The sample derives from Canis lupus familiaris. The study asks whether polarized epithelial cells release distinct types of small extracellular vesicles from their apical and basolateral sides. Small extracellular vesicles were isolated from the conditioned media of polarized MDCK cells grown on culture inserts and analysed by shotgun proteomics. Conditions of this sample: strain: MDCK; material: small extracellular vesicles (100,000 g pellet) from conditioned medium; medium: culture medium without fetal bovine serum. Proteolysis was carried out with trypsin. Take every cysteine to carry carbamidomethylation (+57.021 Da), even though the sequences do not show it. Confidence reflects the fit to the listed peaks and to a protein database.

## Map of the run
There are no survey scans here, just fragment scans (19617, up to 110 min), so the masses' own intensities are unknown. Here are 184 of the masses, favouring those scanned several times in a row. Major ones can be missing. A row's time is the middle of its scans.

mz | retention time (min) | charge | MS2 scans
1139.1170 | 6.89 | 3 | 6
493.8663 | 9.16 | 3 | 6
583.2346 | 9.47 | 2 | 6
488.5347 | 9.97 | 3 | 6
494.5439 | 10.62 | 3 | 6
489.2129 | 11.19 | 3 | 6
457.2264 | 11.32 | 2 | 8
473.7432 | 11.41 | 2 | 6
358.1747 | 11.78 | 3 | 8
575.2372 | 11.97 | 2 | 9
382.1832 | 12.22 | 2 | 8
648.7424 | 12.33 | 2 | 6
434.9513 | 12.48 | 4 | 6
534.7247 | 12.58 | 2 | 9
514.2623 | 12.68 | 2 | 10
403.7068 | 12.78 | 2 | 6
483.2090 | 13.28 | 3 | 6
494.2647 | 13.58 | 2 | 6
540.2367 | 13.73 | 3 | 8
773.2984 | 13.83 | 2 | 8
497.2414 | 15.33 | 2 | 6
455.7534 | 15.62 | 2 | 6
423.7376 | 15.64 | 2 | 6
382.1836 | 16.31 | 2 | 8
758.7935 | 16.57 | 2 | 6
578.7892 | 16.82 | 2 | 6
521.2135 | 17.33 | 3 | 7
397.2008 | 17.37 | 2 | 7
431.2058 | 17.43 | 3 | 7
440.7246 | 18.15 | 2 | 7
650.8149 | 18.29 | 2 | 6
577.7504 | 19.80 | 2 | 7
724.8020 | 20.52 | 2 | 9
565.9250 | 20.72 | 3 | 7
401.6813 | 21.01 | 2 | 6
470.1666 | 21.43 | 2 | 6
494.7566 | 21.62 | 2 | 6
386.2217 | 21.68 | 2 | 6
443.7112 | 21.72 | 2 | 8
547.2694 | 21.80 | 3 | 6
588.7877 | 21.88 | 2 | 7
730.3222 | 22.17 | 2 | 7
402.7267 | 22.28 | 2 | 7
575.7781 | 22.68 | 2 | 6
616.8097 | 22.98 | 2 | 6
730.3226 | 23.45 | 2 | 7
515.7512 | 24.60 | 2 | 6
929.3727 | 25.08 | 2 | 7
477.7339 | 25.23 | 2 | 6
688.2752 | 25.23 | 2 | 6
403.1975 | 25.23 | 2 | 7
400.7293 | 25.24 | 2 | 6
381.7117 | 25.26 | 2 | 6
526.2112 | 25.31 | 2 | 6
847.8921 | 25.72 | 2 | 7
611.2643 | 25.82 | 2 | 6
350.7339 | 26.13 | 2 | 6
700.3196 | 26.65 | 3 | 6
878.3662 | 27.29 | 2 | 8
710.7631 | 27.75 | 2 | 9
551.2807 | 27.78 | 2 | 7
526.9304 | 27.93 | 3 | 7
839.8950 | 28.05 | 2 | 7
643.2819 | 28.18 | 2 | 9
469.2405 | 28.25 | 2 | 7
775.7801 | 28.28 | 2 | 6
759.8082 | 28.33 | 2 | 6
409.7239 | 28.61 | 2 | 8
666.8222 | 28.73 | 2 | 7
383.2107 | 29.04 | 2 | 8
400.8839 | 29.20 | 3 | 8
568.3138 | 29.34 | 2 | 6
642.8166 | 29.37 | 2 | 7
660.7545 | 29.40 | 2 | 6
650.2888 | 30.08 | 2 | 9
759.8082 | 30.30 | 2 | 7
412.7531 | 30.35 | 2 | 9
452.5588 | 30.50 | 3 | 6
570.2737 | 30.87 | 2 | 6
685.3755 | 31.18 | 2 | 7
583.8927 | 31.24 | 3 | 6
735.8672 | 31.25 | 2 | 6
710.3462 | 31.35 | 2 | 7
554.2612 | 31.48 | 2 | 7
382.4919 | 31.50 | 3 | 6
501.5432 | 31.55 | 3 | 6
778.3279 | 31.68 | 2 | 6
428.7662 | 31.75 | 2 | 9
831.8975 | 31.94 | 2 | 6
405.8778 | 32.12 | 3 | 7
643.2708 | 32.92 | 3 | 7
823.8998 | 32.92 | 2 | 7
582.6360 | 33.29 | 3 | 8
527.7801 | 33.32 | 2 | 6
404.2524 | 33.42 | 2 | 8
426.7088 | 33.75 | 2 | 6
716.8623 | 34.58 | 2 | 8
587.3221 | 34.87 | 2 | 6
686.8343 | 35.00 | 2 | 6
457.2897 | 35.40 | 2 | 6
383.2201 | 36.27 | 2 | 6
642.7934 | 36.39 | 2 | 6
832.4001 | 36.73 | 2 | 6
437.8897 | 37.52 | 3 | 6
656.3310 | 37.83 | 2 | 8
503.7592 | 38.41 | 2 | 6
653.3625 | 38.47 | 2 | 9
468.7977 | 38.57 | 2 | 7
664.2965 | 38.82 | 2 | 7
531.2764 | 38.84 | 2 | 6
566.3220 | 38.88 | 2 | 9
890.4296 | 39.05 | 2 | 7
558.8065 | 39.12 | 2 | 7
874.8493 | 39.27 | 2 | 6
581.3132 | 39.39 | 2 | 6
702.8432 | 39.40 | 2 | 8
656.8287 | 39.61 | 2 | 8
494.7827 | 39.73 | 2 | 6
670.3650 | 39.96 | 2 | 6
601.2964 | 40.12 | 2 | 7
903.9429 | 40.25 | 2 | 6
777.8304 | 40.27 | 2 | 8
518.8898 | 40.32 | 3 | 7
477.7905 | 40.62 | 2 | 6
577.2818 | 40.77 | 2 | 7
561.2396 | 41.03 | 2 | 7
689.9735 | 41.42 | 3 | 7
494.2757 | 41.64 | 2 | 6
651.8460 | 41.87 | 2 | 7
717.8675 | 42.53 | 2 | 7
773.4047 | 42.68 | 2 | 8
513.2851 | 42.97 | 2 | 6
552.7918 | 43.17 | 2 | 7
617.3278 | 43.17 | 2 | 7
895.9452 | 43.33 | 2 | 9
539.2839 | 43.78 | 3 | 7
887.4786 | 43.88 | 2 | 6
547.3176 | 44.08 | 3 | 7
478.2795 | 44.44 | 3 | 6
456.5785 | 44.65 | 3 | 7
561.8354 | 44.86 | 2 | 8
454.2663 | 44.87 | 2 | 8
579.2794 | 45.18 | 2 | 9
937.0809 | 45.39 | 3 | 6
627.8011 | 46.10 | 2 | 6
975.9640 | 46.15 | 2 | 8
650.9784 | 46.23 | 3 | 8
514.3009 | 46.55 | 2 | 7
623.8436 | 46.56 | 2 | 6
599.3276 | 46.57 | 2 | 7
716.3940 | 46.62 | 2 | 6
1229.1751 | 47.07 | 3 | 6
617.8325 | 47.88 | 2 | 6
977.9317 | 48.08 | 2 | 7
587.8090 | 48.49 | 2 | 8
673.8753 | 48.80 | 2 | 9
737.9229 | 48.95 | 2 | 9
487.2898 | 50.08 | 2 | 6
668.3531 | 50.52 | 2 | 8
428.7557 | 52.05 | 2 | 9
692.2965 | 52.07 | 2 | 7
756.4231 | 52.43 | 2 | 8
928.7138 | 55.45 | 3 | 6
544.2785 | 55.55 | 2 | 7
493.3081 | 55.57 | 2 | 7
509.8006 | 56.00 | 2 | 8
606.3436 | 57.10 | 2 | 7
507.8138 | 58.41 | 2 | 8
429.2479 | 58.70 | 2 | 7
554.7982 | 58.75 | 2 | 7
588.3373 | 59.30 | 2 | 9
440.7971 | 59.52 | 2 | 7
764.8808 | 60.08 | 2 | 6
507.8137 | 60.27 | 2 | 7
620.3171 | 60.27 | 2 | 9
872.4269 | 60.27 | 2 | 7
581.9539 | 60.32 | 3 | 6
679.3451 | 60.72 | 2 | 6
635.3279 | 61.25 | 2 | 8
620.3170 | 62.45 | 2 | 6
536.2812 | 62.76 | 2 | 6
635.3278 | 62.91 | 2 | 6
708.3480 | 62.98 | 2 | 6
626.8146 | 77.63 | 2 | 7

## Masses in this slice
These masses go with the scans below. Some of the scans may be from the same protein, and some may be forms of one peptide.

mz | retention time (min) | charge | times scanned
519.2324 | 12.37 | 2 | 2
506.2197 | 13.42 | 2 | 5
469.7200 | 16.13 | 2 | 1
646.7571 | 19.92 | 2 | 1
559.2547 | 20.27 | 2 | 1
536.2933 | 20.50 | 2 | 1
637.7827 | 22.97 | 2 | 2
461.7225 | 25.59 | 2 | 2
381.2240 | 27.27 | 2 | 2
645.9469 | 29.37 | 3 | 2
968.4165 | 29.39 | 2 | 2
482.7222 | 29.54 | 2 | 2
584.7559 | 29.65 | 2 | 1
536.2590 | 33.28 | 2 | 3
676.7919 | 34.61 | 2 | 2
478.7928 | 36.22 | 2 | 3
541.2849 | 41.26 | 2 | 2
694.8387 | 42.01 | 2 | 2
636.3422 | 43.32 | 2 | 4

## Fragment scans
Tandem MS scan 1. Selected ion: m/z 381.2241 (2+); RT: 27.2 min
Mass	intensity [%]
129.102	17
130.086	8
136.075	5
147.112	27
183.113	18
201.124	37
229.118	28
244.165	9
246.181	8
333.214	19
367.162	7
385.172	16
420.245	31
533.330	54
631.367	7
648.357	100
Ions assigned:
- y1, 147.112
- y2, 246.181
- y3, 333.214
- y4, 420.245
- y5, 533.330
- y6, 648.357
- b2, 229.118
- y1-H2O, 129.102
- y1-NH3, 130.086
- a2, 201.124
Potential peptides:
1) IDISSVK 0.98
From: 60S ribosomal protein L6 (LOC100856299, A0A8C0PVB3)

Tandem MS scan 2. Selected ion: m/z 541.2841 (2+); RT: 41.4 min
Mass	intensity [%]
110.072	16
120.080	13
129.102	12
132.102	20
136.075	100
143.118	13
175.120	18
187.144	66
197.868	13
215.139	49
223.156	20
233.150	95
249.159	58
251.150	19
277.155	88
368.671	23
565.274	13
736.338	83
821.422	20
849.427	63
Ions assigned:
- y1, 132.102
- y2, 233.150
- b2, 251.150
- b5, 565.274
- b7, 736.338
- b7^2, 368.671
- b8, 849.427
- y2-H2O, 215.139
- a2, 223.156
- a8, 821.422
- imm. H, 110.072
Potential peptides:
1) HIGEQNGLTL 0.99
From: Urokinase-type plasminogen activator (PLAU, A0A8C0REM2)

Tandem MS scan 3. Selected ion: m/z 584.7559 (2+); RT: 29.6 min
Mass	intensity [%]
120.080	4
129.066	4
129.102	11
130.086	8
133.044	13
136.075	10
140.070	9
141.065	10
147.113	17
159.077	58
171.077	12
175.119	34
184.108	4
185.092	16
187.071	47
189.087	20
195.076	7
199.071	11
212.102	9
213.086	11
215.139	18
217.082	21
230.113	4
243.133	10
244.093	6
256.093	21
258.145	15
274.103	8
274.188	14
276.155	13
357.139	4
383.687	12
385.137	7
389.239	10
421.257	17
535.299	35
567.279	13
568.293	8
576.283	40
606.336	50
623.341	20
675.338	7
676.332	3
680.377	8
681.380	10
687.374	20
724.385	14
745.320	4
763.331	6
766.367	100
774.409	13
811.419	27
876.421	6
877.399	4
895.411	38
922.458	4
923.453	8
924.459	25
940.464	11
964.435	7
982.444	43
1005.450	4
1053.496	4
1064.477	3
Ions assigned:
- y1, 175.119
- y2, 274.188
- y3, 421.257
- y4, 535.299
- y5, 606.336
- y6, 766.367
- y6^2, 383.687
- y7, 895.411
- y8, 982.444
- b2, 187.071
- b3, 274.103
- y7-H2O, 877.399
- y8-H2O, 964.435
- b3-H2O, 256.093
- b4-H2O, 385.137
- a2, 159.077
- internal-SE-CO, 189.087
- internal-SE-H2O, 199.071
- internal-SE, 217.082
- imm. F, 120.080
- imm. C(cam), 133.044
Potential peptides:
1) DASECANFVR 0.99
From: Semaphorin 3E (A0A8C0TCW5)
Probably mixed in: QTESTSFLEK (2+, m/z 585.29): y1 147.113, b2 230.113, y2 276.155, y3 389.239, y5 623.341, y6 724.385, y7 811.419, y8 940.464

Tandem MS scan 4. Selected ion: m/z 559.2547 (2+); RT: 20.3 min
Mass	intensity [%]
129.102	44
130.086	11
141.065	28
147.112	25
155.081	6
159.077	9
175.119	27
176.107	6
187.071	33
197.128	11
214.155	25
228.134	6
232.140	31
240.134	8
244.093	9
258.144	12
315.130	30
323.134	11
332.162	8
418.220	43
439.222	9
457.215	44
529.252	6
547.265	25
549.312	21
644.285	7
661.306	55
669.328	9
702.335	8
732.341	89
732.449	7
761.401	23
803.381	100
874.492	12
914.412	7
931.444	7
Ions assigned:
- y1, 175.119
- y2, 232.140
- y3, 418.220
- y4, 547.265
- y5, 661.306
- y6, 732.341
- y7, 803.381
- y8, 931.444
- b2, 187.071
- b3, 315.130
- y4-H2O, 529.252
- y5-NH3, 644.285
- y8-NH3, 914.412
- y8-H2O^2, 457.215
- a2, 159.077
- internal-DQ, 244.093
Potential peptides:
1) ADQAANEWGR 0.99
From: Serum amyloid A protein (SAA1, P19708)

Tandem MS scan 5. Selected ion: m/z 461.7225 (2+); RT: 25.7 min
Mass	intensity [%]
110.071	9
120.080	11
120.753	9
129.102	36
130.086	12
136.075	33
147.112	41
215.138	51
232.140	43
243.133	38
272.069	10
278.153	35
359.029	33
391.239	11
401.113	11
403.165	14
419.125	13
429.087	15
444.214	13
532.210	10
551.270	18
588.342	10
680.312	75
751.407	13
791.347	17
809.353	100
Ions assigned:
- y1, 147.112
- y2, 278.153
- y3, 391.239
- y4, 551.270
- y5, 680.312
- y6, 809.353
- b2, 243.133
- b4, 532.210
- y1-H2O, 129.102
- y1-NH3, 130.086
- y6-H2O, 791.347
- a2, 215.138
- internal-EEC-H2O, 401.113
- internal-ECI, 403.165
- internal-EEC, 419.125
Potential peptides:
1) IEECIMK 0.99
From: Semaphorin 3E (A0A8C0TCW5)

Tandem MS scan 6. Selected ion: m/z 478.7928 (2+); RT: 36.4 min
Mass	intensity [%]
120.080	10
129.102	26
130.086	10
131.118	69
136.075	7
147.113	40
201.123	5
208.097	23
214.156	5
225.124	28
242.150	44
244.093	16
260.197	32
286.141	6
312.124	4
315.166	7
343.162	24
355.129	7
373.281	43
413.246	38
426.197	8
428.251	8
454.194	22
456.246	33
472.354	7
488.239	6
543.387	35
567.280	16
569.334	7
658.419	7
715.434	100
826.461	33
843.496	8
Ions assigned:
- y1, 147.113
- y2, 260.197
- y3, 373.281
- y4, 472.354
- y5, 543.387
- y6, 658.419
- y7, 715.434
- y8, 843.496
- b2, 242.150
- y1-H2O, 129.102
- y1-NH3, 130.086
- y8-NH3, 826.461
- y8-H2O^2, 413.246
- b2-NH3, 225.124
- b6-NH3, 567.280
- a2, 214.156
- internal-GDA, 244.093
- internal-DAV, 286.141
- internal-GDAV, 343.162
Potential peptides:
1) LQGDAVLLK 0.99
From: Immunoglobulin superfamily member 8 (IGSF8, A0A8P0PAG0)

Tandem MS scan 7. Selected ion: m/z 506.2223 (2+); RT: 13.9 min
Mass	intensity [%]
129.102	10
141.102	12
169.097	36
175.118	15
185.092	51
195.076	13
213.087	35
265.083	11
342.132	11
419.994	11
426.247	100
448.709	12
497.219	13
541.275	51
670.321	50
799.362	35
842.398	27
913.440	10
Ions assigned:
- y1, 175.118
- y4, 426.247
- y5, 541.275
- y6, 670.321
- y7, 799.362
- y8^2, 448.709
- b2, 213.087
- b3, 342.132
- b2-H2O, 195.076
- a2, 185.092
- precursor-H2O^2, 497.219
Potential peptides:
1) DPEEDGPPR 0.99
From: Semaphorin 3E (A0A8C0TCW5)

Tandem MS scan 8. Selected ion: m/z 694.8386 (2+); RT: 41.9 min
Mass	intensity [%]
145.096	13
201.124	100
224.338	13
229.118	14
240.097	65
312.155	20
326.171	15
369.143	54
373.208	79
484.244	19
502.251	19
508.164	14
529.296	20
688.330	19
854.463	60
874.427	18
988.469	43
Ions assigned:
- y3, 373.208
- y4, 502.251
- y5, 688.330
- y7, 874.427
- y8, 988.469
- b2, 229.118
- y4-H2O, 484.244
- b3-H2O, 312.155
- a2, 201.124
Potential peptides:
1) EVTANSVWEPEK 0.99
From: Complement C1s subcomponent (C1S, A0A8I3PUL5)

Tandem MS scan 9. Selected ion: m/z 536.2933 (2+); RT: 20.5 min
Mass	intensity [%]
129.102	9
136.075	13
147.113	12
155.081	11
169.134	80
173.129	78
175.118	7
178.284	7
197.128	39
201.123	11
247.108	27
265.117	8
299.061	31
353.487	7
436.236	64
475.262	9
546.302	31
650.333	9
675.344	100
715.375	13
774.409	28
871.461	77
Ions assigned:
- y1, 175.118
- y4, 475.262
- y5, 546.302
- y6, 675.344
- y7, 774.409
- y8, 871.461
- y8^2, 436.236
- b2, 201.123
- a2, 173.129
- internal-VP-CO, 169.134
- internal-VP, 197.128
Potential peptides:
1) TVPVEAVNSR 0.99
From: Cortactin (CTTN, A0A8I3NGK5)

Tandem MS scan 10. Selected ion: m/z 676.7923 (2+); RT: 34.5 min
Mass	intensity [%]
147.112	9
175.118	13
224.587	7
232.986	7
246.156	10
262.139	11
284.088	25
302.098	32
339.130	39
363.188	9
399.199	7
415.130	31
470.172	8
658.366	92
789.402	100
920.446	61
Ions assigned:
- y1, 175.118
- y2, 246.156
- y6, 658.366
- y7, 789.402
- y8, 920.446
- b3, 302.098
- b3-H2O, 284.088
- b4-H2O, 415.130
Potential peptides:
1) EGDMMMGQQVAR 0.99
From: Prostaglandin reductase 1 (PTGR1, A0A8C0MR59)

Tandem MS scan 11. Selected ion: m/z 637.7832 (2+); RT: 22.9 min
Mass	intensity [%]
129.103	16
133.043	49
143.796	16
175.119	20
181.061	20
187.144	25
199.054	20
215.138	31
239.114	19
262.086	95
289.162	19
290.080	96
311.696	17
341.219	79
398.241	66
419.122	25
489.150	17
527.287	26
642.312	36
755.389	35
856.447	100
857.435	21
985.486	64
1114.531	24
Ions assigned:
- y3, 341.219
- y4, 398.241
- y5, 527.287
- y6, 642.312
- y7, 755.389
- y8, 856.447
- y9, 985.486
- y10, 1114.531
- b2, 290.080
- b3, 419.122
- y1-H2O, 129.103
- a1, 133.043
- a2, 262.086
- internal-TL-CO, 187.144
- internal-TL, 215.138
Potential peptides:
1) CEETLDEGPPK 0.99
From: peptidylprolyl isomerase (FKBP3, A0A8C0M0P8)

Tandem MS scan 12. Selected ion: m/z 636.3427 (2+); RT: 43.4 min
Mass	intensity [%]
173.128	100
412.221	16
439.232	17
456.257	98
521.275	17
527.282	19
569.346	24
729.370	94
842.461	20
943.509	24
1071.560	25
Ions assigned:
- y4, 456.257
- y5, 569.346
- y6, 729.370
- y7, 842.461
- y8, 943.509
- y9, 1071.560
- y4-NH3, 439.232
- y9-H2O^2, 527.282
- b4-H2O, 412.221
- a2, 173.128
Potential peptides:
1) SIQTICLPPSR 0.99
From: Urokinase-type plasminogen activator (PLAU, A0A8C0REM2)

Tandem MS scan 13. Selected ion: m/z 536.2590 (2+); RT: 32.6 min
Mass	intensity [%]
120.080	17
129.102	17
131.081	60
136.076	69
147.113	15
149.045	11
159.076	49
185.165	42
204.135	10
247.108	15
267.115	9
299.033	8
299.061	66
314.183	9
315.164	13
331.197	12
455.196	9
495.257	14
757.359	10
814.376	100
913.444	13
Ions assigned:
- y1, 147.113
- y2, 204.135
- y4, 495.257
- y6, 757.359
- y7, 814.376
- y8, 913.444
- b2, 159.076
- b4, 315.164
- y1-H2O, 129.102
- y3-H2O, 314.183
- a2, 131.081
- imm. F, 120.080
- imm. Y, 136.076
Potential peptides:
1) SAVGFDYQGK 0.99
From: Cortactin (CTTN, A0A8I3NGK5)

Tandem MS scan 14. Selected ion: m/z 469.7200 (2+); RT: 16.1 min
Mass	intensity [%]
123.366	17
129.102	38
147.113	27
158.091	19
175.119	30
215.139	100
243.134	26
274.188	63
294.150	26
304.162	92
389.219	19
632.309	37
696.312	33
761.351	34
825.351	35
Against scan 5, the neutral mass is about 16.00 Da heavier. Recurring here: scan 5's b2 and y1. Shifted by that mass: that scan's y2 to 294.150, y5 to 696.312, y6 to 825.351.
Ions assigned:
- y1, 147.113
- y2, 294.150
- y5, 696.312
- y6, 825.351
- b2, 243.134
- y1-H2O, 129.102
- y5-CH4SO, 632.309
- y6-CH4SO, 761.351
- a2, 215.139
Potential peptides:
1) IEECIM(+15.99)K 0.99
From: Semaphorin 3E (A0A8C0TCW5)

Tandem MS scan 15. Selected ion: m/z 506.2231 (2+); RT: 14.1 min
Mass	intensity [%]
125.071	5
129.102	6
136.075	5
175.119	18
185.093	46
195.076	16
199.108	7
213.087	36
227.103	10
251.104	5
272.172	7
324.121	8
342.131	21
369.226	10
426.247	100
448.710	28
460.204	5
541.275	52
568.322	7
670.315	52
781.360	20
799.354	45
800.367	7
Same precursor as scan 7 and at about the same time. Recurring here: scan 7's b2, b3, y1, y4, y5, y6, y7 and y8^2.
Ions assigned:
- y1, 175.119
- y2, 272.172
- y3, 369.226
- y4, 426.247
- y5, 541.275
- y6, 670.315
- y7, 799.354
- y8^2, 448.710
- b2, 213.087
- b3, 342.131
- b2-H2O, 195.076
- b3-H2O, 324.121
- a2, 185.093
- internal-PE-CO, 199.108
- internal-PE, 227.103
Potential peptides:
1) DPEEDGPPR 0.99
From: Semaphorin 3E (A0A8C0TCW5)

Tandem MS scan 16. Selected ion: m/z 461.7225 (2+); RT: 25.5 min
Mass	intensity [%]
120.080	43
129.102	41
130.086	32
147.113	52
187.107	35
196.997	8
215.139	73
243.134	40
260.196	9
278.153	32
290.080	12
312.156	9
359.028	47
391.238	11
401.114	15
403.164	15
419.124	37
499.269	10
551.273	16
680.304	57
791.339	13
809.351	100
Same precursor as scan 5 and at about the same time. The peaks in common include that scan's b2, y1, y2, y3, y5 and y6.
Ions assigned:
- y1, 147.113
- y2, 278.153
- y3, 391.238
- y5, 680.304
- y6, 809.351
- b2, 243.134
- y1-H2O, 129.102
- y1-NH3, 130.086
- y6-H2O, 791.339
- a2, 215.139
- internal-EC, 290.080
- internal-EEC-H2O, 401.114
- internal-ECI, 403.164
- internal-EEC, 419.124
Potential peptides:
1) IEECIMK 0.99
From: Semaphorin 3E (A0A8C0TCW5)

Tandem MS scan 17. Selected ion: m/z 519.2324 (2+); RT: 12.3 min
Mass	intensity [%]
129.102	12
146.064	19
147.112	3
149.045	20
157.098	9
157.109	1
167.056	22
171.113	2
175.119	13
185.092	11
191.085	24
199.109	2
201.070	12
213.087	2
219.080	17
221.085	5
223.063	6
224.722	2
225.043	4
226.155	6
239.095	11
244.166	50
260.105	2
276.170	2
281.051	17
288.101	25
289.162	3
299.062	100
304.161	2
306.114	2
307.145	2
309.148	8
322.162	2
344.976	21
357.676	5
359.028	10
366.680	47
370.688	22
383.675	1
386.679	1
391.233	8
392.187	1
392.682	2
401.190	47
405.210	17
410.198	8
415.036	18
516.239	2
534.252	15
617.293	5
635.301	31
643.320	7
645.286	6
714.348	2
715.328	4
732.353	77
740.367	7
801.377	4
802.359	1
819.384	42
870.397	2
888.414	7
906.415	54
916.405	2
Ions assigned:
- y1, 175.119
- y2, 304.161
- y3, 405.210
- y4, 534.252
- y5, 635.301
- y6, 732.353
- y6^2, 366.680
- y7, 819.384
- y7^2, 410.198
- y8, 906.415
- b2, 219.080
- b3, 306.114
- y1-H2O, 157.109
- y4-H2O, 516.239
- y5-H2O, 617.293
- y5-H2O^2, 309.148
- y6-H2O, 714.348
- y6-NH3, 715.328
- y6-H2O^2, 357.676
- y7-H2O, 801.377
- y7-NH3, 802.359
- y7-H2O^2, 401.190
- y8-H2O, 888.414
- b2-H2O, 201.070
- b3-H2O, 288.101
- a2, 191.085
- internal-SP-CO, 157.098
- internal-PT-CO, 171.113
- internal-SP, 185.092
- internal-PT, 199.109
Potential peptides:
1) MSSPTETER 0.99
From: Protein S100-A11 (A0A8C0MW56)

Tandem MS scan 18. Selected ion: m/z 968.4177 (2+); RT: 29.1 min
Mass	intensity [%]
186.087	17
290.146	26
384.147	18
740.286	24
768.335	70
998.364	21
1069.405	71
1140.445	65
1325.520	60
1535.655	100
Ions assigned:
- y6, 740.286
- y8, 998.364
- y9, 1069.405
- y10, 1140.445
- y12, 1325.520
- y14, 1535.655
- y14^2, 768.335
- b5-NH3, 384.147
- internal-GQ, 186.087
Potential peptides:
1) SGAGQPLGQAAEESSCCAR 0.90
From: Phospholipid scramblase (PLSCR3, A0A8C0Q6B3)

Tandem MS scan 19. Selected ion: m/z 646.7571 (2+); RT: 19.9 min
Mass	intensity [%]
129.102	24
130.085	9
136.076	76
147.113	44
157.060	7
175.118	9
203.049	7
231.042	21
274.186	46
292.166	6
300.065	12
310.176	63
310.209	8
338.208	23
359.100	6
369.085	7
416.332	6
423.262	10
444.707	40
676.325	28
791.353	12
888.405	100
Ions assigned: none
Potential peptides: no peptide assigned

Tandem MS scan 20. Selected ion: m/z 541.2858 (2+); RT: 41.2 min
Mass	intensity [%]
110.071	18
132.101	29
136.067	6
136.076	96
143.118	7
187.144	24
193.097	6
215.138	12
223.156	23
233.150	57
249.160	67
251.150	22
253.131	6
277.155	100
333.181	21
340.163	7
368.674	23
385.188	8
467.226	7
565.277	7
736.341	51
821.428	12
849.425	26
Same precursor as scan 2 and at about the same time. The peaks in common include scan 2's b2, b5, b7, b7^2, b8, y1 and y2.
Ions assigned:
- y1, 132.101
- y2, 233.150
- b2, 251.150
- b5, 565.277
- b6^2, 340.163
- b7, 736.341
- b7^2, 368.674
- b8, 849.425
- y2-H2O, 215.138
- b9-NH3^2, 467.226
- a2, 223.156
- a8, 821.428
- imm. H, 110.071
Potential peptides:
1) HIGEQNGLTL 0.99
From: Urokinase-type plasminogen activator (PLAU, A0A8C0REM2)

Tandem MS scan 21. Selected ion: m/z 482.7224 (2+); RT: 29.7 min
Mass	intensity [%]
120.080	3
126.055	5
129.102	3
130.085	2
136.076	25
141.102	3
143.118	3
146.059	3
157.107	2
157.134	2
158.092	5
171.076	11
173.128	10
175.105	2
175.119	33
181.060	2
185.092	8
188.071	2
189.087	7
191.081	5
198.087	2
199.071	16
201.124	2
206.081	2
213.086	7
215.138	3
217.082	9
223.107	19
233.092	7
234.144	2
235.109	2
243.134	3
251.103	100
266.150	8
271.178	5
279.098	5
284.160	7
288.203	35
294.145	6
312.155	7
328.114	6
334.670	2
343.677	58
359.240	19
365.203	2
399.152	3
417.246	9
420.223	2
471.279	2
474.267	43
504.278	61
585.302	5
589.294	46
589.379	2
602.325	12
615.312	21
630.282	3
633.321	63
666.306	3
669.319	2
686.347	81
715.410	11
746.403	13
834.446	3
Ions assigned:
- y1, 175.119
- y2, 288.203
- y3, 359.240
- y4, 474.267
- y5, 589.294
- y6, 686.347
- y6^2, 343.677
- b2, 279.098
- y1-H2O, 157.107
- y1-NH3, 158.092
- y2-NH3, 271.178
- y6-NH3, 669.319
- y6-H2O^2, 334.670
- a2, 251.103
- internal-PD-CO, 185.092
- internal-PD, 213.086
- internal-PDD, 328.114
- internal-PDDA, 399.152
- imm. Y, 136.076
Potential peptides:
1) DYPDDAIR 0.99
From: Semaphorin 3E (A0A8C0TCW5)
Probably mixed in: ESIESEIR (2+, m/z 481.74): b2 217.082, y3 417.246, y4 504.278, y5 633.321, y6 746.403

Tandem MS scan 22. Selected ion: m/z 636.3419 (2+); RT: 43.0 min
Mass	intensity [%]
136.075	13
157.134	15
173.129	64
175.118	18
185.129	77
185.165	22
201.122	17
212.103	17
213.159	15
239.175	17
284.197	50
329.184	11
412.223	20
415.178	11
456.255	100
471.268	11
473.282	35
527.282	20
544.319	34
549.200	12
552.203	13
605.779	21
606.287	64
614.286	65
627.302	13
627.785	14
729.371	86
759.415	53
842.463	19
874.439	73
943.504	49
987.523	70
The same precursor as scan 12 and at about the same time. Shared peaks include scan 12's y4, y6, y7 and y8.
Ions assigned:
- y1, 175.118
- y4, 456.255
- y6, 729.371
- y7, 842.463
- y8, 943.504
- b2, 201.122
- b3, 329.184
- y9-H2O^2, 527.282
- b4-H2O, 412.223
- a2, 173.129
Potential peptides:
1) SIQTICLPPSR 0.99
From: Urokinase-type plasminogen activator (PLAU, A0A8C0REM2)
Probably mixed in: LAVLDSQAGQIR (2+, m/z 635.86): b2 185.129, b3 284.197, y4 473.282, y5 544.319, y7 759.415, y8 874.439, y9 987.523

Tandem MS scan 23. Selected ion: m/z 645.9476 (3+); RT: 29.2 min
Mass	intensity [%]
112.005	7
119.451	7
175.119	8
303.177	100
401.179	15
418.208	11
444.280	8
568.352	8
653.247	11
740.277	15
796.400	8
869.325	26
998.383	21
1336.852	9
Ions assigned:
- y1, 175.119
- y5, 653.247
- y6, 740.277
- y7, 869.325
- y8, 998.383
- b5, 401.179
- b9, 796.400
Potential peptides:
1) SGAGQPLGQAAEESSCCAR 0.90
From: Phospholipid scramblase (PLSCR3, A0A8C0Q6B3)

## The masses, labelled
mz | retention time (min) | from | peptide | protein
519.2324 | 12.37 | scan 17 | MSSPTETER | Protein S100-A11 (A0A8C0MW56)
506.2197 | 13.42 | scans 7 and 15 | DPEEDGPPR | Semaphorin 3E (A0A8C0TCW5)
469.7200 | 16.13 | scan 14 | IEECIM(+15.99)K | Semaphorin 3E (A0A8C0TCW5)
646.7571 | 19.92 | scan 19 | unlabelled | -
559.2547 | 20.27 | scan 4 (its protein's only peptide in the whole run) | ADQAANEWGR | SAA1 (rests on one peptide)
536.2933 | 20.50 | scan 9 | TVPVEAVNSR | CTTN
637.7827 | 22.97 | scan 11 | CEETLDEGPPK | FKBP3
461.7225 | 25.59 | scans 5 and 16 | IEECIMK | Semaphorin 3E (A0A8C0TCW5)
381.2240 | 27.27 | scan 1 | IDISSVK | 60S ribosomal protein L6 (A0A8C0PVB3)
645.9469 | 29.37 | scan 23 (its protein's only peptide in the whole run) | SGAGQPLGQAAEESSCCAR | PLSCR3 (rests on one peptide)
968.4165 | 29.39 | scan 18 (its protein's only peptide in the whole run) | SGAGQPLGQAAEESSCCAR | PLSCR3 (rests on one peptide)
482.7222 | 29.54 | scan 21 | DYPDDAIR | Semaphorin 3E (A0A8C0TCW5)
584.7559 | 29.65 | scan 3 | DASECANFVR | Semaphorin 3E (A0A8C0TCW5)
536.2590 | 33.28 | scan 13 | SAVGFDYQGK | CTTN
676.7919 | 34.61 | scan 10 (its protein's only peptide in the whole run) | EGDMMMGQQVAR | PTGR1 (rests on one peptide)
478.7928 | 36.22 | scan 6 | LQGDAVLLK | IGSF8
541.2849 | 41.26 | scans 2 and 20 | HIGEQNGLTL | PLAU
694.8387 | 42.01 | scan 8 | EVTANSVWEPEK | C1S
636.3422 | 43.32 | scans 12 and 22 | SIQTICLPPSR | PLAU

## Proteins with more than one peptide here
- Scans 2, 12, 20 and 22: 2 peptides of Urokinase-type plasminogen activator (PLAU, A0A8C0REM2). These scans cover residues 406-416 and 534-543 of its 543 residues.
- Scans 3, 5, 7, 14, 15, 16 and 21: 4 peptides of Semaphorin 3E (A0A8C0TCW5). These scans cover residues 302-308, 311-320, 596-603 and 885-893 of its 982 residues.
- Scans 9 and 13: 2 peptides of Cortactin (CTTN, A0A8I3NGK5). These scans cover residues 335-344 and 500-509 of its 742 residues.